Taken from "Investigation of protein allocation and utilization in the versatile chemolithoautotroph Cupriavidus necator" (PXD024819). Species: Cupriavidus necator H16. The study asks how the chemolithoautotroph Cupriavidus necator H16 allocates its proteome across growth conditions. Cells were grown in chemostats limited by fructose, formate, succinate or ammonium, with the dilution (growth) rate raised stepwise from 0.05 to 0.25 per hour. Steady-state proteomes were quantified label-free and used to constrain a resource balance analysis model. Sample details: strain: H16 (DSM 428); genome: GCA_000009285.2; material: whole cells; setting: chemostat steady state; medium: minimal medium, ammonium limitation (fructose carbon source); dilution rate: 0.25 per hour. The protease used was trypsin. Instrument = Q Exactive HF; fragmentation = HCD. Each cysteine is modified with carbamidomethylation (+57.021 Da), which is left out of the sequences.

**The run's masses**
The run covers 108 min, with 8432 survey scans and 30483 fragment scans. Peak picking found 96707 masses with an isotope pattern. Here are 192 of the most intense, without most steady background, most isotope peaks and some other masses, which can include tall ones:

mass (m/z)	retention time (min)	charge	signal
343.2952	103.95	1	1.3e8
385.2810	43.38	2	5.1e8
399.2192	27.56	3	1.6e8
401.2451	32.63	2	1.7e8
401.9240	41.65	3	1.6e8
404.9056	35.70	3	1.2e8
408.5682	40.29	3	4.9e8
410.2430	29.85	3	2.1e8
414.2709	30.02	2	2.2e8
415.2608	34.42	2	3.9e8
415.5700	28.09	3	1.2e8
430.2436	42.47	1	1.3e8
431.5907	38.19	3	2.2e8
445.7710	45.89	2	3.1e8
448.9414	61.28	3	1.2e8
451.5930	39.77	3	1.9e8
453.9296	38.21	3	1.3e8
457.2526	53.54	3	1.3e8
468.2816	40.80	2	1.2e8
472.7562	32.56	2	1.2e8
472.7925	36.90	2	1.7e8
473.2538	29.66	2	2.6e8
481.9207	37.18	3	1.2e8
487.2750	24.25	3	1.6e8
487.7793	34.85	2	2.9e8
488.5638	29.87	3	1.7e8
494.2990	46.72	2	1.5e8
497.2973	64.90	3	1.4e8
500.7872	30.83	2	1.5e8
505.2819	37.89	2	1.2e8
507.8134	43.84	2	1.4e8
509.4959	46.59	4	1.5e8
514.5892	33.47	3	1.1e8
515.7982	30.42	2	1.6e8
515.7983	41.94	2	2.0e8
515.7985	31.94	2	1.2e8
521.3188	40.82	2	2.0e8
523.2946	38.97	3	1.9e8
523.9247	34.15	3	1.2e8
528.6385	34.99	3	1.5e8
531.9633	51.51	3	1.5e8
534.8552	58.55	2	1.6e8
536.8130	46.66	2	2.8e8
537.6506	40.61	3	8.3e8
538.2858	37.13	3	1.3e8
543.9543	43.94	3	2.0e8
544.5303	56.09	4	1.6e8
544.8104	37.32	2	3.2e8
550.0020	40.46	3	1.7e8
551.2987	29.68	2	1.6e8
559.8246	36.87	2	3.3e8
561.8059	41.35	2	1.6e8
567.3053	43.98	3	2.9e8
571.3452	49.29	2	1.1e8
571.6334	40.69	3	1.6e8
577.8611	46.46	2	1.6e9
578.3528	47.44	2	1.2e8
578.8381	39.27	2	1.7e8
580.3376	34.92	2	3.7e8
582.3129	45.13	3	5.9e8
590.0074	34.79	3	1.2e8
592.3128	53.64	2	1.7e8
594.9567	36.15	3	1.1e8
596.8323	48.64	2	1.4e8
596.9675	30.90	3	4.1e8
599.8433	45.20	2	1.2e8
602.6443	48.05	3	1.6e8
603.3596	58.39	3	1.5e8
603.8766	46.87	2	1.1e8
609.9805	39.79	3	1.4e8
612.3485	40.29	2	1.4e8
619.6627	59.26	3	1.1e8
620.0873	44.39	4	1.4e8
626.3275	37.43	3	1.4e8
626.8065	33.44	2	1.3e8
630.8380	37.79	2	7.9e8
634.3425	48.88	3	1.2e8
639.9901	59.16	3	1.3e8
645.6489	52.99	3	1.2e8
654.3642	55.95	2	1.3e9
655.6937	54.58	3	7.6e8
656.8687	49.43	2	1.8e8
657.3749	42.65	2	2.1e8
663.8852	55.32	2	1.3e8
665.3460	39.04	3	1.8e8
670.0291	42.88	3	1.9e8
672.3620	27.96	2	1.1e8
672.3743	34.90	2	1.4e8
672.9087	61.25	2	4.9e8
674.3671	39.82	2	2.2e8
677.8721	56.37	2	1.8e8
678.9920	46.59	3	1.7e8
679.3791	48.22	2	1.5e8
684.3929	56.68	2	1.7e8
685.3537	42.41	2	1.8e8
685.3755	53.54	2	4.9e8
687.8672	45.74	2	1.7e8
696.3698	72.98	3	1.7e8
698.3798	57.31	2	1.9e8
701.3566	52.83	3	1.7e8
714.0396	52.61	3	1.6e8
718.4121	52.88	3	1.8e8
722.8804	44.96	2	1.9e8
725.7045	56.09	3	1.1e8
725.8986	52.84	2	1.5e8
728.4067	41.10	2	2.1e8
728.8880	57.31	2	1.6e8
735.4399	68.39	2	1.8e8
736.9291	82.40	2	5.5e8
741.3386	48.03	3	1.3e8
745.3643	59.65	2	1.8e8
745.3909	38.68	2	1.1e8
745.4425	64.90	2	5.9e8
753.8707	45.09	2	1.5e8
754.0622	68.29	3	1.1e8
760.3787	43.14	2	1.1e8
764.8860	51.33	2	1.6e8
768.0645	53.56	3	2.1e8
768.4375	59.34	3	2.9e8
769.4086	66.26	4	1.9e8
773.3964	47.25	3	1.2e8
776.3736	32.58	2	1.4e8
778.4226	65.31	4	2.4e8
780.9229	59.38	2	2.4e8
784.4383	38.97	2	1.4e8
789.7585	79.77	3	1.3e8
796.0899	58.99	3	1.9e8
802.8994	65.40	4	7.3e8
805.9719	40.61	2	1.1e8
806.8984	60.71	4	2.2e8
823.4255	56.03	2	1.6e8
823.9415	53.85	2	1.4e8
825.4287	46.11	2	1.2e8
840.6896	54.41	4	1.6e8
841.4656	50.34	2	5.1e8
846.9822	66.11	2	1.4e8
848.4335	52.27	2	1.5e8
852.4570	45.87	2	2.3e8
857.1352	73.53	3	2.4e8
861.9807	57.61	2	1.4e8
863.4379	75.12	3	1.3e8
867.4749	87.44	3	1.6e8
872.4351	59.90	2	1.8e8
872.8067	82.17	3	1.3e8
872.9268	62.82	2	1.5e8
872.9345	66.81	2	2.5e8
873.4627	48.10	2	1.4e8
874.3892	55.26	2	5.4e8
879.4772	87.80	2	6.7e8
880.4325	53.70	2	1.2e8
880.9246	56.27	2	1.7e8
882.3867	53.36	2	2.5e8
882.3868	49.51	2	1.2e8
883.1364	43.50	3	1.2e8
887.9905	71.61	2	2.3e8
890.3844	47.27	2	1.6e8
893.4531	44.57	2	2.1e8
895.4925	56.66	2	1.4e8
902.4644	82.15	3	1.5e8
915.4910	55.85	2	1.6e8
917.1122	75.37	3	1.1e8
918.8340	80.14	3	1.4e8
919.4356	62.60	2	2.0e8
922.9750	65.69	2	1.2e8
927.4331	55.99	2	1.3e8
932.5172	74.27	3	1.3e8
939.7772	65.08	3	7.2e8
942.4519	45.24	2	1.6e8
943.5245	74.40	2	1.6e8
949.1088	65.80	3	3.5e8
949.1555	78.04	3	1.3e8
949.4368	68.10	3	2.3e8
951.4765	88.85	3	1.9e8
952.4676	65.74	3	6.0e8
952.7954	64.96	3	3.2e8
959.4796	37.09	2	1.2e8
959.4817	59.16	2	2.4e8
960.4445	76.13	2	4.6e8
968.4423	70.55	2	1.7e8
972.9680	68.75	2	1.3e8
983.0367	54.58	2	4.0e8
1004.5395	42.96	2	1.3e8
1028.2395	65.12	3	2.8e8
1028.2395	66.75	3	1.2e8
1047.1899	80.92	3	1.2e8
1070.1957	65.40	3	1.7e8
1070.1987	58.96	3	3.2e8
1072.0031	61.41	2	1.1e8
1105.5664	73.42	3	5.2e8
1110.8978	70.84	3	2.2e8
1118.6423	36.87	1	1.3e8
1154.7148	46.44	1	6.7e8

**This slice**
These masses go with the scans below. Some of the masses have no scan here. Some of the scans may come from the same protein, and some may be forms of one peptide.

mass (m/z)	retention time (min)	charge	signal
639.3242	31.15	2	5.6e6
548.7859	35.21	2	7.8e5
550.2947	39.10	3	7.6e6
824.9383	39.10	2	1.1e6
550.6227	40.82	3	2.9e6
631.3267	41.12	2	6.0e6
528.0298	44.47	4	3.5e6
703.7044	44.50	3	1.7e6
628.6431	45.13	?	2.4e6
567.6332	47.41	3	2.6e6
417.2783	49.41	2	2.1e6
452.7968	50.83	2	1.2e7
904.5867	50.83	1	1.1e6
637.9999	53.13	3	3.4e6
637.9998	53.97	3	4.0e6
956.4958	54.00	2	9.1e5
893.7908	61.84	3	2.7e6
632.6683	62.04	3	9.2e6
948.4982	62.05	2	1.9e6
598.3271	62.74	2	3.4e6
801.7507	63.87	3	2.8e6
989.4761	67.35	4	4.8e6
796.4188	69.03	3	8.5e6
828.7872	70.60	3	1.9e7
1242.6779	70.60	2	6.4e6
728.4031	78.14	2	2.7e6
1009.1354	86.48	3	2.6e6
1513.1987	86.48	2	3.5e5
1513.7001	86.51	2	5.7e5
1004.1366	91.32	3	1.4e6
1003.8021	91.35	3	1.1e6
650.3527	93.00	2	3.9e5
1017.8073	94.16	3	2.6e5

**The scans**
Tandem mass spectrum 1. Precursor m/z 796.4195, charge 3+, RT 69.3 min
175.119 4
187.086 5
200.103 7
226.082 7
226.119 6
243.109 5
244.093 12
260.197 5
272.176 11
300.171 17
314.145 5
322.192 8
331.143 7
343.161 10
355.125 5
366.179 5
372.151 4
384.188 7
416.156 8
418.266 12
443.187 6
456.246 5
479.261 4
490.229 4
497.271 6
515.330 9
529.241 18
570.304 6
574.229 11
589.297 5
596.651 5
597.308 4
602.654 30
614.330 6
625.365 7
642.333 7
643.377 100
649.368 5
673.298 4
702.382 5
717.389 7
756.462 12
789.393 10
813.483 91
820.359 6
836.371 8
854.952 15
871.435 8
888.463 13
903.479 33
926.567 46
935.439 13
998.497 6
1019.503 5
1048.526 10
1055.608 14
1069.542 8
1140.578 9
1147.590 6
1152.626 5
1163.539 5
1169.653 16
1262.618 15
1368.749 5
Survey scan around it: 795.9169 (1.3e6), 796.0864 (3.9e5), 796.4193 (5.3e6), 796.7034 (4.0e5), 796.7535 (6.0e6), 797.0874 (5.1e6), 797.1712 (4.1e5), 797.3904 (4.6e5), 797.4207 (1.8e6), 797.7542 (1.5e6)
Rank 1: LWNDIFVMAQNEIGLPQGTIK
Reliability: high
Competing matches: nothing close
Source protein: Malate synthase (aceB, Q0K9K7)
Identified fragments: 643.377 y6; 813.483 y8; 926.567 y9; 529.241 b4; 300.171 b2; 1169.653 y11; 1055.608 y10; 888.463 b7; 418.266 y4; 756.462 y7; 244.093 NE internal; 272.176 a2; 789.393 b6; 343.161 NDI internal; 416.156 WND internal; 871.435 b7-NH3; 322.192 y6++; 625.365 y6-H2O; 226.082 NE-H2O internal; 331.143 MAQ internal; 384.188 PQGT internal; 200.103 AQ internal; 497.271 PQGTI internal; 443.187 AQNE internal; 226.119 PQ internal; 260.197 y2; 1019.503 b8; 1152.626 y11-NH3; 1368.749 y13; 243.109 QN internal; 314.145 AQN internal; 372.151 QNE internal; 490.229 NDIF internal

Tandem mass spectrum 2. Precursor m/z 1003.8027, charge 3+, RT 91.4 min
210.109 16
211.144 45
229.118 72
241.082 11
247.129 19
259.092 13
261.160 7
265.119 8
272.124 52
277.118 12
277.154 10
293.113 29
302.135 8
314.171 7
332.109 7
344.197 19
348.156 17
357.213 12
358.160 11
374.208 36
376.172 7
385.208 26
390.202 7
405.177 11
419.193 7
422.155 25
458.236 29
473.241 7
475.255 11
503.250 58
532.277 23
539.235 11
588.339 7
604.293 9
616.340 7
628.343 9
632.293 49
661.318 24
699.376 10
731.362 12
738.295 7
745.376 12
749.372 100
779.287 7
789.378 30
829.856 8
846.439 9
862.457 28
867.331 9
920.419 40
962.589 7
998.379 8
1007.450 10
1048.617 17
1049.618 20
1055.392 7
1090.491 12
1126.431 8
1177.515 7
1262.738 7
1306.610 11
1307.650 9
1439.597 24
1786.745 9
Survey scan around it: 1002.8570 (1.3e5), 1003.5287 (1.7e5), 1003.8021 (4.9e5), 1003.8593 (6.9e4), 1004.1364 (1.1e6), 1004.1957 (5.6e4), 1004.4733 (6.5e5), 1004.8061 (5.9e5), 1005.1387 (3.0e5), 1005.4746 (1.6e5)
Rank 1: AAEIFEQMSTSEDFAEFLTLPLYEEV
Reliability: high
Competing matches: nothing close
Source protein: Malate synthase (aceB, Q0K9K7)
Identified fragments: 749.372 y6; 229.118 y2-H2O; 503.250 PLYE internal; 272.124 b3; 632.293 PLYEE internal; 211.144 LP internal; 920.419 b8; 374.208 PLY internal; 789.378 b7; 293.113 YE internal; 862.457 y7; 385.208 b4; 422.155 YEE internal; 661.318 b6; 1439.597 b13; 532.277 b5; 247.129 y2; 348.156 FAE internal; 259.092 EE internal; 731.362 y6-H2O; 357.213 a4; 277.118 FE internal; 1090.491 b10-H2O; 241.082 EE-H2O internal; 539.235 y4; 358.160 y3-H2O; 405.177 FEQ internal; 1007.450 b9; 277.154 LY internal; 1786.745 b16; 265.119 YE-CO internal; 376.172 y3; 261.160 IF internal; 390.202 EIF internal; 332.109 SED internal; 1177.515 b11-H2O; 314.171 AEI internal

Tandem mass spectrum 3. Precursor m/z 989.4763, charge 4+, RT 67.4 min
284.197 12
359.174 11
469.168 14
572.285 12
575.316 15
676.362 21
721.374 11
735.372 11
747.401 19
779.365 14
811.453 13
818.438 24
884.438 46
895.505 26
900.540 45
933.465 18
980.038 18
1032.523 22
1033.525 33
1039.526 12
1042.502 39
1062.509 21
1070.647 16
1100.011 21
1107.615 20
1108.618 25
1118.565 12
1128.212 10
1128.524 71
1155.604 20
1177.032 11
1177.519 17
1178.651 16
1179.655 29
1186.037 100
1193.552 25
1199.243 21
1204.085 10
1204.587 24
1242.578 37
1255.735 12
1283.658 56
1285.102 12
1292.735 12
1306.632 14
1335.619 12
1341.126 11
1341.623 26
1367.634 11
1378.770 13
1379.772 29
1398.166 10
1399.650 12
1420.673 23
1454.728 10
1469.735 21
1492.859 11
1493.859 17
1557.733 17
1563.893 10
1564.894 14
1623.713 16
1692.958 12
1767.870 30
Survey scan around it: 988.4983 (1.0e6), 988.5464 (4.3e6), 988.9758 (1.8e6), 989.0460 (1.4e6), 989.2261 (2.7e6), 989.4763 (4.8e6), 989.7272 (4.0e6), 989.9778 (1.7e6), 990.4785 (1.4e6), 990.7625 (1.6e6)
Rank 1: MNINVGIHYLGAWLDGN[Deamidated]GCVPIHNLMEDAATAEISR via the M+2 peak
Reliability: fairly high
Competing matches: nothing close
Source protein: Malate synthase (aceB, Q0K9K7)
Identified fragments: 1186.037 y22++; 1128.524 y21++; 1283.658 b12; 884.438 y16++; 1242.578 y23++; 1767.870 y16; 1193.552 y11; 818.438 y8; 1420.673 y13; 676.362 y6; 1062.509 y10; 1469.735 b13; 1100.011 y20++; 1155.604 b10; 747.401 y7; 933.465 y9; 1557.733 y14; 1177.519 y22-NH3++; 575.316 y5; 779.365 y14++; 1306.632 y12; 1335.619 y24++; 1399.650 y26++; 572.285 b5; 1177.032 y22-H2O++; 735.372 b13++; 359.174 b3

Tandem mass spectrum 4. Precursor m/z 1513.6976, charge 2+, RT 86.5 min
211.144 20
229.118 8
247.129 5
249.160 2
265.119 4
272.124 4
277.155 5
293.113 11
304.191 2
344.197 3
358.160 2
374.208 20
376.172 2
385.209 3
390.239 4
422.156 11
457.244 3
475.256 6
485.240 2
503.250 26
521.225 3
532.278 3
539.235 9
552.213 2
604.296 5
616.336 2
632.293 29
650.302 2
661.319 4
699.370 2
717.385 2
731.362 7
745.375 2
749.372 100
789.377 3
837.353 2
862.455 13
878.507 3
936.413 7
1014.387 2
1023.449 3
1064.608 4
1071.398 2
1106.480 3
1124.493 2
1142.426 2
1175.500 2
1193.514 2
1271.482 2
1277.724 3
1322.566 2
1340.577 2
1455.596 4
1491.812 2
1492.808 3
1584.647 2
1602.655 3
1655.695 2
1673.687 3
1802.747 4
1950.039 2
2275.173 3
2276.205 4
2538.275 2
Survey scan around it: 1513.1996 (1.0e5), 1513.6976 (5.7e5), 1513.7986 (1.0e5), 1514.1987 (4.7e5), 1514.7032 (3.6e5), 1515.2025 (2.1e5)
Rank 1: AAEIFEQM[Oxidation]STSEDFAEFLTLPLYEEV via the M+1 peak
Reliability: high
Competing matches: nothing close
Source protein: Malate synthase (aceB, Q0K9K7)
Identified fragments: 749.372 y6; 632.293 PLYEE internal; 503.250 PLYE internal; 374.208 PLY internal; 211.144 LP internal; 862.455 y7; 293.113 YE internal; 422.156 YEE internal; 539.235 y4; 229.118 y2-H2O; 936.413 b8; 731.362 y6-H2O; 247.129 y2; 277.155 LY internal; 1455.596 b13; 1802.747 b16; 265.119 YE-CO internal; 272.124 b3; 661.319 b6; 1673.687 b15; 789.377 b7; 1106.480 b10-H2O; 521.225 y4-H2O; 385.209 b4; 1602.655 b14; 1023.449 b9; 532.278 b5; 358.160 y3-H2O; 1124.493 b10; 376.172 y3; 1340.577 b12; 1655.695 b15-H2O; 249.160 LY-CO internal; 1322.566 b12-H2O; 552.213 FEQM[Oxidation] internal; 1193.514 b11-H2O; 1584.647 b14-H2O

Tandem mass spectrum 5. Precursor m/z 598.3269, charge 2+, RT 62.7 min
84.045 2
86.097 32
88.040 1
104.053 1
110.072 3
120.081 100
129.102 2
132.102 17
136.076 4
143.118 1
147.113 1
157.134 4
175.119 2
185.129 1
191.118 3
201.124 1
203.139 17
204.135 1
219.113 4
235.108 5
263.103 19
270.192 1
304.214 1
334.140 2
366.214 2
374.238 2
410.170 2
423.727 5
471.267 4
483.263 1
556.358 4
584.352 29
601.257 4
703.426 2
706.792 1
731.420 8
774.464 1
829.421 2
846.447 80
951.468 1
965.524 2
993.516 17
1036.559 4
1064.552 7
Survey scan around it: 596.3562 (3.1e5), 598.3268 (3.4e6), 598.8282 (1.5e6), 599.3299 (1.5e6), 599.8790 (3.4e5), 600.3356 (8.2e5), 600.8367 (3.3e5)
Rank 1: RISGGIFDFAL
Reliability: high
Competing matches: nothing close
Source protein: Malate synthase (aceB, Q0K9K7)
Identified fragments: 120.081 Imm-F; 846.447 b8; 86.097 Imm-L/I; 584.352 b6; 263.103 FD internal; 203.139 y2; 132.102 y1; 993.516 b9; 731.420 b7; 1064.552 b10; 235.108 FD-CO internal; 423.727 b8++; 219.113 FA internal; 556.358 a6; 1036.559 a10; 471.267 b5; 191.118 FA-CO internal; 703.426 a7; 366.214 b7++; 410.170 FDF internal; 829.421 b8-NH3; 965.524 a9; 334.140 DFA internal; 88.040 Imm-D; 201.124 IS internal; 270.192 b2; 185.129 y2-H2O

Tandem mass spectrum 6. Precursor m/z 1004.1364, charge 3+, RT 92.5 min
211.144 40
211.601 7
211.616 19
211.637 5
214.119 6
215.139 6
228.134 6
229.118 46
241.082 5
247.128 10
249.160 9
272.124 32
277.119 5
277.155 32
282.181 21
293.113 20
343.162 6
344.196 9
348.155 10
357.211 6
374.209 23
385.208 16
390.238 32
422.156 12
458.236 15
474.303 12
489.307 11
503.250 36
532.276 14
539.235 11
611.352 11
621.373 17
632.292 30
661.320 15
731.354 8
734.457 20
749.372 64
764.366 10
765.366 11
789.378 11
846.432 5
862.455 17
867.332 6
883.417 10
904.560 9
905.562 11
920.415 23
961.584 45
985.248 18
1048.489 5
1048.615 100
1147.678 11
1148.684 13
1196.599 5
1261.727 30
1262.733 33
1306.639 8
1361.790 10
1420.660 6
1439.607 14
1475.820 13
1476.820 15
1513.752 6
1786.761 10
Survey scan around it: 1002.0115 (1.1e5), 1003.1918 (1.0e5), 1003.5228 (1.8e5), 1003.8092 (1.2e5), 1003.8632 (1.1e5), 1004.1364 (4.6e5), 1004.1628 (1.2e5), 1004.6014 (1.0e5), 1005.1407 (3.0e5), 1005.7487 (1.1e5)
Rank 1: AAEIFEQMSTSEDFAEFLTLPLYEEV via the M+1 peak
Reliability: fairly high
Competing matches: nothing close
Source protein: Malate synthase (aceB, Q0K9K7)
Identified fragments: 749.372 y6; 229.118 y2-H2O; 503.250 PLYE internal; 272.124 b3; 632.292 PLYEE internal; 920.415 b8; 374.209 PLY internal; 862.455 y7; 385.208 b4; 661.320 b6; 1439.607 b13; 532.276 b5; 422.156 YEE internal; 539.235 y4; 789.378 b7; 348.155 FAE internal; 247.128 y2; 1786.761 b16; 731.354 y6-H2O; 357.211 a4

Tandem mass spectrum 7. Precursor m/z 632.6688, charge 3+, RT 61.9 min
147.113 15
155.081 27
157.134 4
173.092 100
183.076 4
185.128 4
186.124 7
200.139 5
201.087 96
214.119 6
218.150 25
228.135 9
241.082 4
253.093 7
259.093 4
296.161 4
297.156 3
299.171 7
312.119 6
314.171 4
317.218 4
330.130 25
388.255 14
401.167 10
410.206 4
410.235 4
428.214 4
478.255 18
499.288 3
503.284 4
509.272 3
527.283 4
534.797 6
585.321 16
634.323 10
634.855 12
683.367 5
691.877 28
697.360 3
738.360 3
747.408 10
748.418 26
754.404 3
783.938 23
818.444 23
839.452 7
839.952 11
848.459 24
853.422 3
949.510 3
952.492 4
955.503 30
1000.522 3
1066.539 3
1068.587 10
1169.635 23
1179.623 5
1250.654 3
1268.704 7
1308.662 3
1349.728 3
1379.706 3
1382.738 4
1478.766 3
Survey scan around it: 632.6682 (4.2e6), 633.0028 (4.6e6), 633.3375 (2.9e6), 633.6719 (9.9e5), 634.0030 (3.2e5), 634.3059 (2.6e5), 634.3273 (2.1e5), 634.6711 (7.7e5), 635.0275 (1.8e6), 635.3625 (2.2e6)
Rank 1: AEEALNVTLHAIMDAVAK
Reliability: high
Competing matches: nothing close
Source protein: Putative histone-like protein (hupB, Q7WX14)
Identified fragments: 173.092 a2; 201.087 b2; 955.503 y9; 691.877 y13++; 748.418 y14++; 330.130 b3; 218.150 y2; 848.459 y16++; 783.938 y15++; 1169.635 y11; 818.444 y8; 478.255 y9++; 585.321 y11++; 147.113 y1; 388.255 y4; 634.855 y12++; 839.952 y16-NH3++; 634.323 y6; 747.408 y7; 1068.587 y10; 401.167 b4; 228.135 LN internal; 839.452 y16-H2O++; 186.124 NV-CO internal; 299.171 ALN internal; 1268.704 y12; 312.119 b3-H2O; 534.797 y10++; 214.119 NV internal; 200.139 y2-H2O; 683.367 y13-NH3++; 317.218 y3; 157.134 AL-CO internal; 259.093 EE internal; 314.171 EAL internal; 1382.738 y13; 428.214 EALN internal; 185.128 AL internal; 241.082 EE-H2O internal; 296.161 EAL-H2O internal; 183.076 b2-H2O; 503.284 y5; 697.360 b13++

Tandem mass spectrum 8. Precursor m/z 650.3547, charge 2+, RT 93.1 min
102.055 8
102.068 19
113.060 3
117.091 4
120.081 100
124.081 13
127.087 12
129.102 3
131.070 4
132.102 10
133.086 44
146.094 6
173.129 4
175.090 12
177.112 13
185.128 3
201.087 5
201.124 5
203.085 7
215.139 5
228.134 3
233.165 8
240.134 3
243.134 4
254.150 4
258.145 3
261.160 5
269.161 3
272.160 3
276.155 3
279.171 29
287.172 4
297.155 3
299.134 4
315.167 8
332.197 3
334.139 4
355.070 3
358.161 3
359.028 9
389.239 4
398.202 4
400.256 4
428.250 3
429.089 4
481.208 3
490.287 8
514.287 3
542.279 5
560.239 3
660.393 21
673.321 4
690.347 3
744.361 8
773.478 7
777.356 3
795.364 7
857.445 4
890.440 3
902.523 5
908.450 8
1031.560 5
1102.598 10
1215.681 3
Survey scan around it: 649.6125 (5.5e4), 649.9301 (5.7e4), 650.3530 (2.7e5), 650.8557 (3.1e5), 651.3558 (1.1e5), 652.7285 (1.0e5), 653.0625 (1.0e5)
Rank 1: ISGGIFDFALFL
Reliability: high
Competing matches: nothing close
Source protein: Malate synthase (aceB, Q0K9K7)
Identified fragments: 120.081 Imm-F; 279.171 y2; 132.102 y1; 908.450 b9; 315.167 b4; 261.160 y2-H2O; 201.124 b2; 173.129 a2; 287.172 a4; 334.139 DFA internal; 400.256 a5; 690.347 b7; 297.155 b4-H2O; 240.134 b3-H2O; 332.197 FAL internal; 428.250 b5; 228.134 GGI internal; 890.440 b9-H2O; 481.208 FDFA internal; 258.145 b3

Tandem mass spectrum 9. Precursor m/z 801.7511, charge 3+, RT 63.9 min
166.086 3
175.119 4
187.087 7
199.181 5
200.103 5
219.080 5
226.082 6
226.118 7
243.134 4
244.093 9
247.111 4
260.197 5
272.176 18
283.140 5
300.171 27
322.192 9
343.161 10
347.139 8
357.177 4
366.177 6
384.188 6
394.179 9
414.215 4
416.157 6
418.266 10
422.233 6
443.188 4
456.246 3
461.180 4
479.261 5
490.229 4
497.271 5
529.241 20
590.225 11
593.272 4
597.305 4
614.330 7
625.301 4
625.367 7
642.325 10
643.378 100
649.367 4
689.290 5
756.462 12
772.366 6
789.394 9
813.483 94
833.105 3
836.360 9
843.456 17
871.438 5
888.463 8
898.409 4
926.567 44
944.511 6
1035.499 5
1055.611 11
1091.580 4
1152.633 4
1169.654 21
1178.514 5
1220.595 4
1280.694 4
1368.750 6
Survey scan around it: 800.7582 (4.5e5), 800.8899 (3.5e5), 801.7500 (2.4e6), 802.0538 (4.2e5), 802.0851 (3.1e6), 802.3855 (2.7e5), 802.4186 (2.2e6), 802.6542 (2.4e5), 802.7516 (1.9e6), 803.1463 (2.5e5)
Against scan 1, this peptide measures about 15.99 Da heavier. Recurring here: scan 1's y6, y6++, y7, y8, y9, y10, y11 and y13. Shifted by that mass: that scan's b8 to 1035.499.
Rank 1: LWNDIFVM[Oxidation]AQNEIGLPQGTIK
Reliability: high
Competing matches: nothing close
Source protein: Malate synthase (aceB, Q0K9K7)
Identified fragments: 643.378 y6; 813.483 y8; 926.567 y9; 300.171 b2; 1169.654 y11; 529.241 b4; 272.176 a2; 756.462 y7; 1055.611 y10; 343.161 NDI internal; 642.325 b5; 418.266 y4; 244.093 NE internal; 789.394 b6; 322.192 y6++; 394.179 FVM[Oxidation] internal; 347.139 M[Oxidation]AQ internal; 888.463 b7; 614.330 a5; 625.367 y6-H2O; 226.118 PQ internal; 1368.750 y13; 384.188 PQGT internal; 416.157 WND internal; 226.082 NE-H2O internal; 772.366 b6-NH3; 219.080 M[Oxidation]A internal; 283.140 PQG internal; 497.271 PQGTI internal; 200.103 AQ internal; 1035.499 b8; 871.438 b7-NH3; 260.197 y2; 1280.694 y12-NH3; 461.180 M[Oxidation]AQN internal; 443.188 AQNE internal; 490.229 NDIF internal; 625.301 b5-NH3; 1152.633 y11-NH3; 414.215 b3; 247.111 VM[Oxidation] internal; 243.134 EI internal; 357.177 NEI internal

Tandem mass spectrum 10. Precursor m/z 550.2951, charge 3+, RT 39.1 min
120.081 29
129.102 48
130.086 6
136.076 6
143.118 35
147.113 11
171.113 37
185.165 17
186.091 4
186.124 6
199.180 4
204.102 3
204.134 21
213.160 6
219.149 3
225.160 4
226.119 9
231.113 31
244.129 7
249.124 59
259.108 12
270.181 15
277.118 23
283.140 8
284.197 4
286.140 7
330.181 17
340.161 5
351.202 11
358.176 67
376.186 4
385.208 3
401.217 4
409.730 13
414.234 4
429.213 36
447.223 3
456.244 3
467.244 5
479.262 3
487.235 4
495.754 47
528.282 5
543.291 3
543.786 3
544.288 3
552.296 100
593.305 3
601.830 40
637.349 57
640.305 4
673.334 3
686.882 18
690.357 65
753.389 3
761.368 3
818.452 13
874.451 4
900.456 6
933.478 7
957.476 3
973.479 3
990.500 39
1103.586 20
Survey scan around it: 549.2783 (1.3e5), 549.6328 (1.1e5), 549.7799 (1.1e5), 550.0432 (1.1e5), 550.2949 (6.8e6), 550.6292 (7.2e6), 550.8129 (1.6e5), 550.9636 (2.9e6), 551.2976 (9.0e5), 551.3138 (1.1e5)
Rank 1: EFVAVLGDKPNQFGK
Reliability: high
Competing matches: nothing close
Source protein: Malate synthase (aceB, Q0K9K7)
Identified fragments: 552.296 y10++; 358.176 b3-H2O; 690.357 y6; 249.124 a2; 637.349 y12++; 129.102 y1-H2O; 495.754 y9++; 601.830 y11++; 990.500 y9; 171.113 VA internal; 429.213 b4-H2O; 143.118 VA-CO internal; 120.081 Imm-F; 277.118 b2; 204.134 y2; 1103.586 y10; 686.882 y13++; 185.165 VL-CO internal; 270.181 VAV internal; 409.730 y7++; 818.452 y7; 259.108 b2-H2O; 351.202 y3; 147.113 y1; 244.129 DK internal; 933.478 y8; 286.140 LGD internal; 130.086 y1-NH3; 213.160 VL internal; 186.124 y2-H2O; 467.244 y8++; 340.161 PNQ internal; 528.282 b5-H2O; 487.235 y9-NH3++; 376.186 b3; 284.197 AVL internal; 414.234 LGDK internal; 401.217 y7-NH3++; 673.334 y6-NH3; 593.305 y5; 544.288 p-H2O+++; 543.786 y10-NH3++; 447.223 b4; 479.262 y4; 973.479 y9-NH3; 543.291 y10-H2O++; 385.208 VLGD internal

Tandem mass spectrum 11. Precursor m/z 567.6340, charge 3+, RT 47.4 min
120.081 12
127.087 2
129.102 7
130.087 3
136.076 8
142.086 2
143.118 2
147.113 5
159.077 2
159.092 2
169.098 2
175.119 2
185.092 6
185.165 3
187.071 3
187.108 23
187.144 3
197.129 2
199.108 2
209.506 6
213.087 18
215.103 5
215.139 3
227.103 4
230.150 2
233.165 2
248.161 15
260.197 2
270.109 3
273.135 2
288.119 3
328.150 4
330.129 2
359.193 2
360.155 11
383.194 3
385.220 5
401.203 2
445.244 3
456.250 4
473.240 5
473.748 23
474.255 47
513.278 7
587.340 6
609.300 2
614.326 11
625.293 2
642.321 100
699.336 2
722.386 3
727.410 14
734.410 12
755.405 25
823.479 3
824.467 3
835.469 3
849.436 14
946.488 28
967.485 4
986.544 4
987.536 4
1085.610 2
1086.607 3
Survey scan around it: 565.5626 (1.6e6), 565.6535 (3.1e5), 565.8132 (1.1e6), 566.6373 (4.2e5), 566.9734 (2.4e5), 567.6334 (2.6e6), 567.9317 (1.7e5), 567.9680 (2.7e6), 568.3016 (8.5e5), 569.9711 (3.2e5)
Rank 1: RLDAGEIPDFLPETK
Reliability: low
Competing matches: RLDAGELPDFLPETK (low)
These differ only by I and L, which have the same mass.
Source protein: Malate synthase (aceB, Q0K9K7)
Identified fragments under the best match: 642.321 b6; 474.255 y4; 946.488 y8; 755.405 b7; 473.748 y8++; 213.087 PD internal; 248.161 y2; 727.410 a7; 849.436 y7; 734.410 y6; 120.081 Imm-F; 360.155 PDF internal; 614.326 b11++; 513.278 b5; 129.102 y1-H2O; 185.092 PD-CO internal; 587.340 y5; 473.240 IPDF internal; 147.113 y1; 385.220 b3; 227.103 PE internal; 967.485 b9; 328.150 PET internal; 187.071 DA internal; 130.087 y1-NH3; 699.336 PDFLPE internal; 625.293 b6-NH3; 230.150 y2-H2O; 359.193 y3-H2O; 159.077 DA-CO internal; 127.087 b2-NH3++; 199.108 PE-CO internal

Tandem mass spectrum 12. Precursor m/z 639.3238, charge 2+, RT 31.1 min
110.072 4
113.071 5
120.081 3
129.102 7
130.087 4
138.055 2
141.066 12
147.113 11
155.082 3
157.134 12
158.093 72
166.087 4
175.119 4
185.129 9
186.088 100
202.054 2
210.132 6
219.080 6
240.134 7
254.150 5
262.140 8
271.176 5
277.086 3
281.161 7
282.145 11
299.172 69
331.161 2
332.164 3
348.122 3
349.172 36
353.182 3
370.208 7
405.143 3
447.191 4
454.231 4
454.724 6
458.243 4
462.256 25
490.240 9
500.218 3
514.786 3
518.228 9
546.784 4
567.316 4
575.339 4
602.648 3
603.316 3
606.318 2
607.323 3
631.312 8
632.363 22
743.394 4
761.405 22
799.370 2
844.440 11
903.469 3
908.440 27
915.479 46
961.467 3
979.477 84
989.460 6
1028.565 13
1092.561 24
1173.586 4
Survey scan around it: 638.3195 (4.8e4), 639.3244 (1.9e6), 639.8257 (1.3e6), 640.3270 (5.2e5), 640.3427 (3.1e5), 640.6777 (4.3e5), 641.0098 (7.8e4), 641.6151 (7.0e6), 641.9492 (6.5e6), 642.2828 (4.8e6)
Rank 1: NAIAM[Oxidation]EGIISDK
Reliability: high
Competing matches: nothing close
Source protein: Malate synthase (aceB, Q0K9K7)
Identified fragments: 186.088 b2; 979.477 y9; 158.093 a2; 299.172 b3; 915.479 y9-CH4SO; 349.172 y3; 908.440 y8; 462.256 y4; 1092.561 y10; 761.405 y7; 632.363 y6; 1028.565 y10-CH4SO; 157.134 AI-CO internal; 282.145 b3-NH3; 147.113 y1; 844.440 y8-CH4SO; 490.240 y9++; 185.129 AI internal; 262.140 y2; 129.102 y1-H2O; 281.161 b3-H2O; 370.208 b4; 219.080 AM[Oxidation] internal; 454.724 y8++; 271.176 a3; 447.191 M[Oxidation]EGI internal; 546.784 y10++; 575.339 y5; 743.394 y7-H2O; 130.087 y1-NH3; 458.243 y9-CH4SO++; 277.086 M[Oxidation]E internal; 961.467 y9-H2O; 348.122 AM[Oxidation]E internal; 607.323 p-CH4SO++; 514.786 y10-CH4SO++; 500.218 b5-NH3; 405.143 AM[Oxidation]EG internal; 353.182 b4-NH3; 332.164 IAM[Oxidation] internal; 799.370 b8-NH3; 331.161 y3-H2O

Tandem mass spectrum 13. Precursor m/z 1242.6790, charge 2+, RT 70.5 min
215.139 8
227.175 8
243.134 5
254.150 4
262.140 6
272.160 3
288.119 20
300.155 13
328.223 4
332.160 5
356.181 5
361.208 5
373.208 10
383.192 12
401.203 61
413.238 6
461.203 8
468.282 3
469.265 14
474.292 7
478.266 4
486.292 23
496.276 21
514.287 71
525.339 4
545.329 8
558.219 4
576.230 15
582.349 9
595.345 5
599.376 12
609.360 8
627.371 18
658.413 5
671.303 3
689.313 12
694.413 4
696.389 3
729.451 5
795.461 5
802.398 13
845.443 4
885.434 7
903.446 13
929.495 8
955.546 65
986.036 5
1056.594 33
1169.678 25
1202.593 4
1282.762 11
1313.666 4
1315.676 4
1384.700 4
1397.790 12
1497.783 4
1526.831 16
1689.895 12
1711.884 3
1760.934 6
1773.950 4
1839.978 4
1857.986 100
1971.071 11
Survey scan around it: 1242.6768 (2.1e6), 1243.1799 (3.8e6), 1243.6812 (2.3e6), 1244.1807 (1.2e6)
Rank 1: ITGEILPAYEDILTPEALALVDK
Reliability: high
Competing matches: nothing close
Source protein: Malate synthase (aceB, Q0K9K7)
Identified fragments: 1857.986 y17; 514.287 b5; 955.546 y9; 401.203 b4; 1056.594 y10; 1169.678 y11; 486.292 a5; 496.276 b5-H2O; 288.119 TGE internal; 627.371 b6; 1526.831 y14; 576.230 PAYED internal; 300.155 GEI internal; 689.313 PAYEDI internal; 1397.790 y13; 1689.895 y15; 599.376 a6; 383.192 b4-H2O; 1282.762 y12; 1971.071 y18; 373.208 a4; 929.495 y17++; 609.360 b6-H2O; 461.203 PAYE internal; 215.139 b2; 545.329 y5; 227.175 IL internal; 474.292 y4; 1760.934 y16; 262.140 y2; 413.238 GEIL internal; 729.451 y7; 986.036 y18++; 361.208 y3; 332.160 PAY internal; 595.345 PEALAL internal; 795.461 b8; 243.134 EI internal; 658.413 y6; 845.443 y15++; 1839.978 y17-H2O; 1315.676 b12; 254.150 b3-H2O; 328.223 ILT internal; 1202.593 b11; 272.160 b3

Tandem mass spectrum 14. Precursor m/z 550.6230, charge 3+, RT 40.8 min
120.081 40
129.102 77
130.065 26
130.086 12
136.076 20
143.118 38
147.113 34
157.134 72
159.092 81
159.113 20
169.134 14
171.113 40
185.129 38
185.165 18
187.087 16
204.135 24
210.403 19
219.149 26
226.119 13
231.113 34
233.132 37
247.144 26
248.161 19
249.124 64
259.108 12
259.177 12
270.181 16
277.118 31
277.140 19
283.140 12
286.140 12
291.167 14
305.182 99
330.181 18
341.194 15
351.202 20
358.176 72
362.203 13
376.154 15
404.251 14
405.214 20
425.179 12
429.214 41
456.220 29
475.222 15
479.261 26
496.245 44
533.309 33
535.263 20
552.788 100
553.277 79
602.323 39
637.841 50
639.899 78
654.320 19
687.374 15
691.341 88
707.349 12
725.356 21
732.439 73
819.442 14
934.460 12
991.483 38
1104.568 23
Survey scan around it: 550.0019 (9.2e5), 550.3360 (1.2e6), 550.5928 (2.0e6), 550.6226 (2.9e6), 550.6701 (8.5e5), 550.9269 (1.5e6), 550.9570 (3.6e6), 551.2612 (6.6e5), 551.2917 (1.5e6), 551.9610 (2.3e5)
Relative to scan 10, the neutral mass is about 0.98 Da heavier. The peaks in common include scan 10's b2, y1, y2, y3 and y4. Shifted by that mass, divided by the ion's charge: scan 10's y6 to 691.341, y7 to 819.442, y8 to 934.460, y9 to 991.483, y9++ to 496.245.
Rank 1: EFVAVLGDKPN[Deamidated]QFGK
Reliability: fairly high
Competing matches: nothing close
Source protein: Malate synthase (aceB, Q0K9K7)
Identified fragments: 552.788 y10++; 691.341 y6; 129.102 y1-H2O; 358.176 b3-H2O; 249.124 a2; 637.841 y12++; 496.245 y9++; 429.214 b4-H2O; 120.081 Imm-F; 602.323 y11++; 991.483 y9; 147.113 y1; 277.118 b2; 479.261 y4; 204.135 y2; 1104.568 y10; 351.202 y3; 270.181 VAV internal; 687.374 y13++; 819.442 y7; 259.108 b2-H2O; 130.086 y1-NH3; 934.460 y8; 286.140 LGD internal

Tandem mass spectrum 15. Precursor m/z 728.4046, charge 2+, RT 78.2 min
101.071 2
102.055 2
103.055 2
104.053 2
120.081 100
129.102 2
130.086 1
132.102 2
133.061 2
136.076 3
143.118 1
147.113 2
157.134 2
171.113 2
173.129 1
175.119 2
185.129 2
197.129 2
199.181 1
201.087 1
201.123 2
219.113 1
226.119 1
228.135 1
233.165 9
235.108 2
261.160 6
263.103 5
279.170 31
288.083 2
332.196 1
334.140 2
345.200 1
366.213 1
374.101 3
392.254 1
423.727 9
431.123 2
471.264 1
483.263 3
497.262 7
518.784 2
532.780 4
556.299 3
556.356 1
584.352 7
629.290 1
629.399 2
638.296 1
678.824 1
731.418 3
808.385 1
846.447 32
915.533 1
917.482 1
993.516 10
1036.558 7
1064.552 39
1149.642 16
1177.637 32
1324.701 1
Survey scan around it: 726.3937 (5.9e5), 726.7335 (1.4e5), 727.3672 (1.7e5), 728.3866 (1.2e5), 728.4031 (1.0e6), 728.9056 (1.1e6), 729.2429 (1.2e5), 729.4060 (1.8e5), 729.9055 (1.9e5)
Against scan 8, this peptide measures about 156.10 Da heavier. Shared peaks include that scan's y1 and y2. Moved by the same mass: scan 8's b4 to 471.264 (b5 here), b5 to 584.352 (b6 here), b7 to 846.447 (b8 here), b9 to 1064.552 (b10 here).
Rank 1: RISGGIFDFALFL
Reliability: high
Competing matches: nothing close
Source protein: Malate synthase (aceB, Q0K9K7)
Identified fragments: 120.081 Imm-F; 1064.552 b10; 846.447 b8; 1177.637 b11; 279.170 y2; 1149.642 a11; 993.516 b9; 423.727 b8++; 1036.558 a10; 497.262 b9++; 584.352 b6; 261.160 y2-H2O; 263.103 FD internal; 532.780 b10++; 731.418 b7; 132.102 y1; 185.129 AL internal; 235.108 FD-CO internal; 157.134 AL-CO internal; 171.113 GI internal; 334.140 DFA internal; 201.123 IS internal; 332.196 FAL internal; 173.129 IS-CO internal; 1324.701 b12; 143.118 GI-CO internal; 366.213 b7++; 556.356 a6; 228.135 GGI internal; 471.264 b5; 219.113 FA internal; 392.254 y3

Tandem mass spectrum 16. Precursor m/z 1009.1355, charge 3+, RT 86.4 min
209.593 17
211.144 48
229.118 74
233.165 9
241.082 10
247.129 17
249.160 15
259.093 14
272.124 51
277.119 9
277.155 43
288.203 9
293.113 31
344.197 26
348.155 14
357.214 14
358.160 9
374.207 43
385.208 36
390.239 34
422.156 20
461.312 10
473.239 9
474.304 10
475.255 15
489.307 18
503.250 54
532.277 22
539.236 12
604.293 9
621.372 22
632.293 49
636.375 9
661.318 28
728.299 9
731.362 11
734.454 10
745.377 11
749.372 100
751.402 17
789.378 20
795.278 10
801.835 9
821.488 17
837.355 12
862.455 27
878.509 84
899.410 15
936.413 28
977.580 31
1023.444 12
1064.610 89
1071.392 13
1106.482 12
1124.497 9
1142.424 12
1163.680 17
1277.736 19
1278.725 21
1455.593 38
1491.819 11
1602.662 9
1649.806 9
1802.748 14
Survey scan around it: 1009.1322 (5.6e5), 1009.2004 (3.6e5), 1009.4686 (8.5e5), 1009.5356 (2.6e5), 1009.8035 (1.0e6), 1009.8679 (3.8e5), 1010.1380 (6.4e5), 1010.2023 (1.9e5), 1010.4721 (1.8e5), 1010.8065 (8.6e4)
Relative to scan 2, the neutral mass is about 16.00 Da heavier. Shared peaks include that scan's b4, b5, b6, b7, y2, y4, y6 and y7. Shifted by that mass: that scan's b8 to 936.413, b9 to 1023.444, b13 to 1455.593, b16 to 1802.748.
Rank 1: AAEIFEQM[Oxidation]STSEDFAEFLTLPLYEEV
Reliability: high
Competing matches: nothing close
Source protein: Malate synthase (aceB, Q0K9K7)
Identified fragments: 749.372 y6; 229.118 y2-H2O; 503.250 PLYE internal; 272.124 b3; 632.293 PLYEE internal; 374.207 PLY internal; 1455.593 b13; 385.208 b4; 661.318 b6; 936.413 b8; 862.455 y7; 532.277 b5; 422.156 YEE internal; 789.378 b7; 247.129 y2; 348.155 FAE internal; 357.214 a4; 1802.748 b16; 1023.444 b9; 1106.482 b10-H2O; 539.236 y4; 731.362 y6-H2O; 1602.662 b14; 1124.497 b10; 358.160 y3-H2O
Likely interfering peptide: YLLVFDPLDGSSNIDVNVSVGSIFSVLR (3+), giving 277.155 b2; 288.203 y2; 390.239 b3; 474.304 y4; 489.307 b4; 621.372 y5; 636.375 b5; 734.454 y6; 751.402 b6; 821.488 y7; 878.509 y8; 977.580 y9; 1064.610 y10; 1163.680 y11; 1491.819 y14; 1649.806 b15

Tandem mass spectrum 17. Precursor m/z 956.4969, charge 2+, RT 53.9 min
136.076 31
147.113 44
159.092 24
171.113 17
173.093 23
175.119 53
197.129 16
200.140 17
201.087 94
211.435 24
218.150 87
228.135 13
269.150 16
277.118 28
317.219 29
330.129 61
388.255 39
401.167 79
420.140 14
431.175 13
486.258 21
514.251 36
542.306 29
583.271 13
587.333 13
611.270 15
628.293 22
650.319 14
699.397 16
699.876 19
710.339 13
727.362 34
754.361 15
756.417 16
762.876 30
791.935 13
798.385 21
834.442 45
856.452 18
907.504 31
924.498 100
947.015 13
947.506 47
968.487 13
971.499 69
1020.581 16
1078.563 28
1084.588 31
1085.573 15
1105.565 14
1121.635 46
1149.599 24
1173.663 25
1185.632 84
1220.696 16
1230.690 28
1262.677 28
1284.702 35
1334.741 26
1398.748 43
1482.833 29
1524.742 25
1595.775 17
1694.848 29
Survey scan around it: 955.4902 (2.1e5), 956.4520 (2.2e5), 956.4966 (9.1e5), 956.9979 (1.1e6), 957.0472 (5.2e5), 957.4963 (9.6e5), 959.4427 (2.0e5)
Against scan 7, this peptide measures about 15.99 Da heavier. Recurring here: that scan's b2, b3, b4, y1, y2, y3 and y4. Shifted by that mass, divided by the ion's charge: that scan's y6 to 650.319, y8 to 834.442, y9 to 971.499, y9++ to 486.258, y10 to 1084.588.
Rank 1: AEEALNVTLHAIM[Oxidation]DAVAK
Reliability: high
Competing matches: nothing close
Source protein: Putative histone-like protein (hupB, Q7WX14)
Identified fragments: 924.498 p-CH4SO++; 201.087 b2; 218.150 y2; 1185.632 y11; 401.167 b4; 971.499 y9; 330.129 b3; 1121.635 y11-CH4SO; 834.442 y8; 147.113 y1; 1398.748 y13; 388.255 y4; 514.251 b5; 1284.702 y12; 727.362 b7; 1084.588 y10; 907.504 y9-CH4SO; 762.876 b14++; 1694.848 b16; 317.219 y3; 1262.677 b12; 1078.563 b10; 1334.741 y13-CH4SO; 1524.742 b14; 1149.599 b11; 173.093 a2; 628.293 b6; 798.385 b15++; 486.258 y9++; 699.876 y13++; 856.452 y16++; 200.140 y2-H2O; 171.113 AV internal; 1595.775 b15; 1220.696 y12-CH4SO; 1020.581 y10-CH4SO; 756.417 y14++; 754.361 b14-NH3++; 611.270 b6-NH3; 650.319 y6; 791.935 y15++; 710.339 b7-NH3; 228.135 LN internal

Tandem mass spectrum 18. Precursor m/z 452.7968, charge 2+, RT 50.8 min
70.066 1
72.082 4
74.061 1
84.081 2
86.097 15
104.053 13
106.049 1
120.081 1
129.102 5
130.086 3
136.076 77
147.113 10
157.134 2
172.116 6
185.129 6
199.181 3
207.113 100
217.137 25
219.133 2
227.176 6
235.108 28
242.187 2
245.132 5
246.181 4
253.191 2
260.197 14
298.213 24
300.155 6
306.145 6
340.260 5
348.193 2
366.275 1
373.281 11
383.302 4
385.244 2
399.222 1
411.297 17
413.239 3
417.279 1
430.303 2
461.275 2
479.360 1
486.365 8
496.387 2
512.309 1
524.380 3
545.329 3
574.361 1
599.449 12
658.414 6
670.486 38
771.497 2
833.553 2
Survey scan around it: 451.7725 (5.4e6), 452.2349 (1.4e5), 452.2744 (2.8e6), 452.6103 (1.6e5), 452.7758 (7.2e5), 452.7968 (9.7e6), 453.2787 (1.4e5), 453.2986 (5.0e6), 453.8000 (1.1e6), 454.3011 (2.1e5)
Rank 1: AYALLLLK
Reliability: high
Competing matches: nothing close
Source protein: Malate synthase (aceB, Q0K9K7)
Identified fragments: 207.113 a2; 136.076 Imm-Y; 670.486 y6; 235.108 b2; 298.213 ALL internal; 411.297 ALLL internal; 86.097 Imm-L/I; 260.197 y2; 599.449 y5; 373.281 y3; 147.113 y1; 486.365 y4; 227.176 LL internal; 185.129 AL internal; 306.145 b3; 340.260 LLL internal; 129.102 y1-H2O; 199.181 LL-CO internal; 130.086 y1-NH3; 157.134 AL-CO internal; 348.193 YAL internal; 833.553 y7; 84.081 Imm-K-NH3; 461.275 YALL internal; 242.187 y2-H2O; 417.279 y7++
Likely interfering peptide: MLLDALVK (2+), giving 245.132 b2; 246.181 y2; 430.303 y4; 545.329 y5; 658.414 y6; 771.497 y7

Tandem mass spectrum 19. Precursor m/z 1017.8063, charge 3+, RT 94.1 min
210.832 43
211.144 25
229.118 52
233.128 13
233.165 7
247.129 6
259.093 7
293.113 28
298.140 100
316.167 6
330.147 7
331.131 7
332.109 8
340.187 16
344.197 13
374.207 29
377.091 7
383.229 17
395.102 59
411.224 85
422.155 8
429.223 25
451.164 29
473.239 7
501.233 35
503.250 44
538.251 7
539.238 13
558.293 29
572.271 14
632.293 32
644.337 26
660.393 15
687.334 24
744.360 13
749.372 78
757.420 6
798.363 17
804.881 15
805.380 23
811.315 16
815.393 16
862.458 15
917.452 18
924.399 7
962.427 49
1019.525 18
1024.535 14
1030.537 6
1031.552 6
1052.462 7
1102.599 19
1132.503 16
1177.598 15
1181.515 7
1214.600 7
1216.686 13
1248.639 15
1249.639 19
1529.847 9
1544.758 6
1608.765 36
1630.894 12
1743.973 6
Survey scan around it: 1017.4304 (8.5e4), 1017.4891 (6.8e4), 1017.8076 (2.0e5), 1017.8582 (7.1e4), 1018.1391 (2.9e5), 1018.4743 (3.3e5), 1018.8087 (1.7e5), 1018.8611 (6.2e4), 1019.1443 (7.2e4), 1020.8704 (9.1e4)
Rank 1: [Delta:H(2)C(2)]-AAEIFEQM[Oxidation]STSEDFAEFLTLPLYEEV
Reliability: low
Competing matches: nothing close
Source protein: Malate synthase (aceB, Q0K9K7), if the peptide is right
Identified fragments: 298.140 b3; 411.224 b4; 749.372 y6; 229.118 y2-H2O; 962.427 b8; 503.250 PLYE internal; 632.293 PLYEE internal; 374.207 PLY internal; 558.293 b5; 687.334 b6; 798.363 b7-NH3; 383.229 a4; 815.393 b7; 1132.503 b10-H2O; 862.458 y7; 539.238 y4; 332.109 SED internal; 422.155 YEE internal; 247.129 y2

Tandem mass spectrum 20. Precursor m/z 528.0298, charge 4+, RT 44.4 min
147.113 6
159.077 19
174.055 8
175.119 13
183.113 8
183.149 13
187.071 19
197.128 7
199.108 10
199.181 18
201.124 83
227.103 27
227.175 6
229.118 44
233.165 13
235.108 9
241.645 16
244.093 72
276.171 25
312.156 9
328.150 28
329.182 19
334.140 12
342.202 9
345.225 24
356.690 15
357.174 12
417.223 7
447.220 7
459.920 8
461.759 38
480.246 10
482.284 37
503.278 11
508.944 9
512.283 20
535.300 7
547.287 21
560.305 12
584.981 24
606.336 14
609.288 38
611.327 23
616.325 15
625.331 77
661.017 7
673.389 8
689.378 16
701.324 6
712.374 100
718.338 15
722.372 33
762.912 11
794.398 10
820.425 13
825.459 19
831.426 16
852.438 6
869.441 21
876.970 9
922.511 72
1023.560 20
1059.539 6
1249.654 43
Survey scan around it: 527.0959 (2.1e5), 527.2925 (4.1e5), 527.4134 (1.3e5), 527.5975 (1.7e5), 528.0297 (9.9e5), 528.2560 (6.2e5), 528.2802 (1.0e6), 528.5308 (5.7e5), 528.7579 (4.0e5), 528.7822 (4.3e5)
Rank 1: GADLLDFKPETPITEHGLR
Reliability: high
Competing matches: nothing close
Source protein: Malate synthase (aceB, Q0K9K7)
Identified fragments: 712.374 y6; 201.124 DL-CO internal; 625.331 y11++; 244.093 b3; 922.511 y8; 229.118 DL internal; 1249.654 y11; 461.759 y8++; 482.284 y4; 328.150 PET internal; 227.103 PE internal; 276.171 FK internal; 345.225 y3; 584.981 y15+++; 611.327 y5; 547.287 y14+++; 1023.560 y9; 512.283 y9++; 159.077 AD-CO internal; 187.071 AD internal; 825.459 y7; 329.182 a4; 199.181 LL-CO internal; 241.645 y4++; 689.378 y12++; 616.325 y11-H2O++; 356.690 y6++; 820.425 y14++; 175.119 y1; 357.174 b4; 503.278 y9-H2O++; 762.912 y13++; 199.108 TP internal; 876.970 y15++; 342.202 DLL internal; 508.944 y13+++; 459.920 y12+++; 417.223 y11+++; 661.017 y17+++; 227.175 LL internal
Likely interfering peptide: AHVAGVAMGLILEGNK (3+), giving 147.113 y1; 447.220 y4; 535.300 b6; 560.305 y5; 606.336 b7; 673.389 y6; 794.398 b9

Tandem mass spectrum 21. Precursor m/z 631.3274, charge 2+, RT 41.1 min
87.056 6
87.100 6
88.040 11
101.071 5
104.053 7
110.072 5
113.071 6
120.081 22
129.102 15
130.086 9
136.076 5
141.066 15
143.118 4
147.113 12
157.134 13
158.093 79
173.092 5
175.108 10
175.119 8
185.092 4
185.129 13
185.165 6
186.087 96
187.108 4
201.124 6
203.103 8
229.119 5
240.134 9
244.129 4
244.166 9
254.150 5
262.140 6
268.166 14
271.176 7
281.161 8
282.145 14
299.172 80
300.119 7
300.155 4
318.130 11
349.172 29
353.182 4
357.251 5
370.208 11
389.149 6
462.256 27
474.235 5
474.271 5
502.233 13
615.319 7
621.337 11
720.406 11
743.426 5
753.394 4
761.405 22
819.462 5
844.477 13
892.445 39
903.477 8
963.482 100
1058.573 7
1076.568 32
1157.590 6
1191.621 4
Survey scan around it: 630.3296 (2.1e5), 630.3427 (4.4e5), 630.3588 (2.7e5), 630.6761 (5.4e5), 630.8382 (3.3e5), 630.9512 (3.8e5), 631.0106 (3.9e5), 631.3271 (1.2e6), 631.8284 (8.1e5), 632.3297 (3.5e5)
Against scan 12, the neutral mass is about 15.99 Da lighter. Recurring here: that scan's b2, b3, b4, y1, y2, y3, y4 and y7. Moved by the same mass: scan 12's y8 to 892.445, y9 to 963.482, y10 to 1076.568.
Rank 1: NAIAMEGIISDK
Reliability: high
Competing matches: nothing close
Source protein: Malate synthase (aceB, Q0K9K7)
Identified fragments: 963.482 y9; 186.087 b2; 299.172 b3; 158.093 a2; 892.445 y8; 1076.568 y10; 349.172 y3; 462.256 y4; 761.405 y7; 129.102 y1-H2O; 282.145 b3-NH3; 157.134 AI-CO internal; 185.129 AI internal; 147.113 y1; 370.208 b4; 88.040 Imm-D; 130.086 y1-NH3; 281.161 b3-H2O; 271.176 a3; 104.053 Imm-M; 201.124 IS internal; 262.140 y2; 87.056 a1; 389.149 AMEG internal; 353.182 b4-NH3; 300.155 EGI internal; 244.129 y2-H2O

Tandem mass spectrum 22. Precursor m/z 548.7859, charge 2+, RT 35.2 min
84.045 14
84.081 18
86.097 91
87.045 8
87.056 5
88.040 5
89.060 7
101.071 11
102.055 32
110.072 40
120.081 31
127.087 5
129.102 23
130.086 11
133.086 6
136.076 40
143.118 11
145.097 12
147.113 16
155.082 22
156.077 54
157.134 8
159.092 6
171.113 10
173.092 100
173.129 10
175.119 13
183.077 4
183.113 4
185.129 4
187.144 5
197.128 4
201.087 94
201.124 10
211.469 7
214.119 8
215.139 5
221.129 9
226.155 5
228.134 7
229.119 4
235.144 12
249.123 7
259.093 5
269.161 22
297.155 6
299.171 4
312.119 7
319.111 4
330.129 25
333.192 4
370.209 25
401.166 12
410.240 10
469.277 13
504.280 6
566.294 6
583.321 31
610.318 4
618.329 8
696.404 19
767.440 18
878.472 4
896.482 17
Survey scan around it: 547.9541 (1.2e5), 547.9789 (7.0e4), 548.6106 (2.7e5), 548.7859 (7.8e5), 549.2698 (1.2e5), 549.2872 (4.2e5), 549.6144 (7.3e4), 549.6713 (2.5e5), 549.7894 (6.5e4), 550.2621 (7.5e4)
Against scan 7, this peptide measures about 799.43 Da lighter. Recurring here: scan 7's b2, b3 and b4. Moved by the same mass: scan 7's y9 to 156.077 (y1 here), y10 to 269.161 (y2 here), y11 to 370.209 (y3 here), y12 to 469.277 (y4 here), y13 to 583.321 (y5 here).
Rank 1: AEEALNVTLH
Reliability: high
Competing matches: nothing close
Source protein: Putative histone-like protein (hupB, Q7WX14)
Identified fragments: 173.092 a2; 201.087 b2; 86.097 Imm-L/I; 156.077 y1; 110.072 Imm-H; 102.055 Imm-E; 583.321 y5; 370.209 y3; 330.129 b3; 269.161 y2; 696.404 y6; 767.440 y7; 896.482 y8; 84.045 Imm-E-H2O; 469.277 y4; 401.166 b4; 173.129 VT-CO internal; 201.124 VT internal; 214.119 NV internal; 157.134 AL-CO internal; 228.134 LN internal; 312.119 b3-H2O; 566.294 y5-NH3; 87.056 Imm-N; 215.139 TL internal; 259.093 EE internal; 187.144 TL-CO internal; 878.472 y8-H2O; 183.077 b2-H2O; 183.113 VT-H2O internal; 197.128 TL-H2O internal; 185.129 AL internal; 299.171 ALN internal

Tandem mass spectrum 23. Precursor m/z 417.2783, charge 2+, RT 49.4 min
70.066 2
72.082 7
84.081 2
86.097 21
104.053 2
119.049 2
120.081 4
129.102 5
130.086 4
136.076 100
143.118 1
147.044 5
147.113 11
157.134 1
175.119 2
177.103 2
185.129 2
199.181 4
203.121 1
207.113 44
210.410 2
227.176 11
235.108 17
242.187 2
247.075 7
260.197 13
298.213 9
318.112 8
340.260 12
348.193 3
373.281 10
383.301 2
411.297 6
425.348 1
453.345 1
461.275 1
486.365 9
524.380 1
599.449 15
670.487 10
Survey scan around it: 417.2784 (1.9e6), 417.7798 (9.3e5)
Compared with scan 18, this peptide measures about 71.04 Da lighter. The peaks in common include that scan's y1, y2, y3, y4, y5 and y6. Shifted by that mass: that scan's b3 to 235.108 (b2 here).
Rank 1: YALLLLK
Reliability: high
Competing matches: nothing close
Source protein: Malate synthase (aceB, Q0K9K7)
Identified fragments: 136.076 Imm-Y; 207.113 a2; 86.097 Imm-L/I; 235.108 b2; 599.449 y5; 260.197 y2; 340.260 LLL internal; 227.176 LL internal; 147.113 y1; 670.487 y6; 373.281 y3; 298.213 ALL internal; 486.365 y4; 411.297 ALLL internal; 129.102 y1-H2O; 130.086 y1-NH3; 199.181 LL-CO internal; 348.193 b3; 84.081 Imm-K-NH3; 242.187 y2-H2O; 185.129 AL internal; 461.275 b4; 157.134 AL-CO internal; 453.345 LLLL internal

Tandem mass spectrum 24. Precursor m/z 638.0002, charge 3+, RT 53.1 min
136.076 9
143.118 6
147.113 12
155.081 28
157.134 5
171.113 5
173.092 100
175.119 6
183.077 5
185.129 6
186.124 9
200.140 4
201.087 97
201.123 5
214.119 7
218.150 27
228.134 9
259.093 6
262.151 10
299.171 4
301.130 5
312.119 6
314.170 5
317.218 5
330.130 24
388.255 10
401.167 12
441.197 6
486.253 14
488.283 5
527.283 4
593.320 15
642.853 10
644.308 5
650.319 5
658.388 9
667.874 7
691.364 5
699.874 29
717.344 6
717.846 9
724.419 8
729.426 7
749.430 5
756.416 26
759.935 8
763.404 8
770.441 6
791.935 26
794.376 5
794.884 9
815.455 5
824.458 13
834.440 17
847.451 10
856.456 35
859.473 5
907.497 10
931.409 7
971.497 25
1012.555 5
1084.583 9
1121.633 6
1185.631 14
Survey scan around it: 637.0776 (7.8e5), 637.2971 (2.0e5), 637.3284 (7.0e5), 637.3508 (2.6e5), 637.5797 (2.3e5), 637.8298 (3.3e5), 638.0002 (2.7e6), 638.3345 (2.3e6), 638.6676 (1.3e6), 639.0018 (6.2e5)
Same neutral mass as scan 17, at another charge. Recurring here: scan 17's y9, y9++, y10, y11, y13++, y14++, y15++ and y16++.
Rank 1: AEEALNVTLHAIM[Oxidation]DAVAK
Reliability: high
Competing matches: nothing close
Source protein: Putative histone-like protein (hupB, Q7WX14)
Identified fragments: 173.092 a2; 201.087 b2; 856.456 y16++; 699.874 y13++; 218.150 y2; 791.935 y15++; 756.416 y14++; 971.497 y9; 330.130 b3; 834.440 y8; 593.320 y11++; 1185.631 y11; 486.253 y9++; 824.458 y16-CH4SO++; 147.113 y1; 401.167 b4; 388.255 y4; 642.853 y12++; 847.451 y16-H2O++; 907.497 y9-CH4SO; 186.124 NV-CO internal; 1084.583 y10; 228.134 LN internal; 759.935 y15-CH4SO++; 724.419 y14-CH4SO++; 763.404 y7; 667.874 y13-CH4SO++; 214.119 NV internal; 1121.633 y11-CH4SO; 312.119 b3-H2O; 259.093 EE internal; 143.118 AV-CO internal; 185.129 AL internal; 770.441 y8-CH4SO; 691.364 y13-NH3++; 201.123 y2-NH3; 157.134 AL-CO internal; 171.113 AV internal; 650.319 y6; 314.170 EAL internal; 317.218 y3; 183.077 b2-H2O; 200.140 y2-H2O; 299.171 ALN internal

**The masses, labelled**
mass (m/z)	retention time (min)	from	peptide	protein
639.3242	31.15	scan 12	NAIAM[Oxidation]EGIISDK	aceB
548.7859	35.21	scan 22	AEEALNVTLH	hupB
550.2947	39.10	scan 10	EFVAVLGDKPNQFGK	aceB
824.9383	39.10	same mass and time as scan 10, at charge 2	EFVAVLGDKPNQFGK	aceB
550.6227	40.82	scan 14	EFVAVLGDKPN[Deamidated]QFGK	aceB
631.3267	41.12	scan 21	NAIAMEGIISDK	aceB
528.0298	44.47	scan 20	GADLLDFKPETPITEHGLR	aceB
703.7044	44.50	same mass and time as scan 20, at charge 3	GADLLDFKPETPITEHGLR	aceB
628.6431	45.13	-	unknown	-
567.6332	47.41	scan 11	RLDAGEIPDFLPETK (I or L uncertain)	aceB
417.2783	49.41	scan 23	YALLLLK	aceB
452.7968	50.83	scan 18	AYALLLLK	aceB
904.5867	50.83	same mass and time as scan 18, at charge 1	AYALLLLK	aceB
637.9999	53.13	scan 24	AEEALNVTLHAIM[Oxidation]DAVAK	hupB
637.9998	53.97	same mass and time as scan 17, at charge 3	AEEALNVTLHAIM[Oxidation]DAVAK	hupB
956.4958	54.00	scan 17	AEEALNVTLHAIM[Oxidation]DAVAK	hupB
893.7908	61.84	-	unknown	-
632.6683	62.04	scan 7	AEEALNVTLHAIMDAVAK	hupB
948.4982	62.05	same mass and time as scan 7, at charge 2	AEEALNVTLHAIMDAVAK	hupB
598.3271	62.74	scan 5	RISGGIFDFAL	aceB
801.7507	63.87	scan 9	LWNDIFVM[Oxidation]AQNEIGLPQGTIK	aceB
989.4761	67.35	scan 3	MNINVGIHYLGAWLDGN[Deamidated]GCVPIHNLMEDAATAEISR via the M+2 peak	aceB
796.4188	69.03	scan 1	LWNDIFVMAQNEIGLPQGTIK	aceB
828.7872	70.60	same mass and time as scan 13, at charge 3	ITGEILPAYEDILTPEALALVDK	aceB
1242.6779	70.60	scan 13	ITGEILPAYEDILTPEALALVDK	aceB
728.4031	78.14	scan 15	RISGGIFDFALFL	aceB
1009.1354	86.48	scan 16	AAEIFEQM[Oxidation]STSEDFAEFLTLPLYEEV	aceB
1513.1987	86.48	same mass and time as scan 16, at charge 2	AAEIFEQM[Oxidation]STSEDFAEFLTLPLYEEV	aceB
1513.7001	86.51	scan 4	AAEIFEQM[Oxidation]STSEDFAEFLTLPLYEEV via the M+1 peak	aceB
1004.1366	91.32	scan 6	AAEIFEQMSTSEDFAEFLTLPLYEEV via the M+1 peak	aceB
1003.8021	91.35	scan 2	AAEIFEQMSTSEDFAEFLTLPLYEEV	aceB
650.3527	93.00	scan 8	ISGGIFDFALFL	aceB
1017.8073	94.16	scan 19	[Delta:H(2)C(2)]-AAEIFEQM[Oxidation]STSEDFAEFLTLPLYEEV (only a guess)	aceB, if the peptide is right

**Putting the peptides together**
- Scans 1, 2, 3, 4, 5, 6, 8, 9, 10, 11, 12, 13, 14, 15, 16, 18, 20, 21 and 23: 13 peptides of Malate synthase (aceB, Q0K9K7). These scans cover residues 11-33, 55-69, 180-192, 221-241, 307-314, 340-351, 376-390, 399-453 and 503-528 of its 528 residues. Scan 19 may belong here too.
- Scans 7, 17, 22 and 24: 2 peptides of Putative histone-like protein (hupB, Q7WX14). These scans cover residues 43-60 of its 114 residues.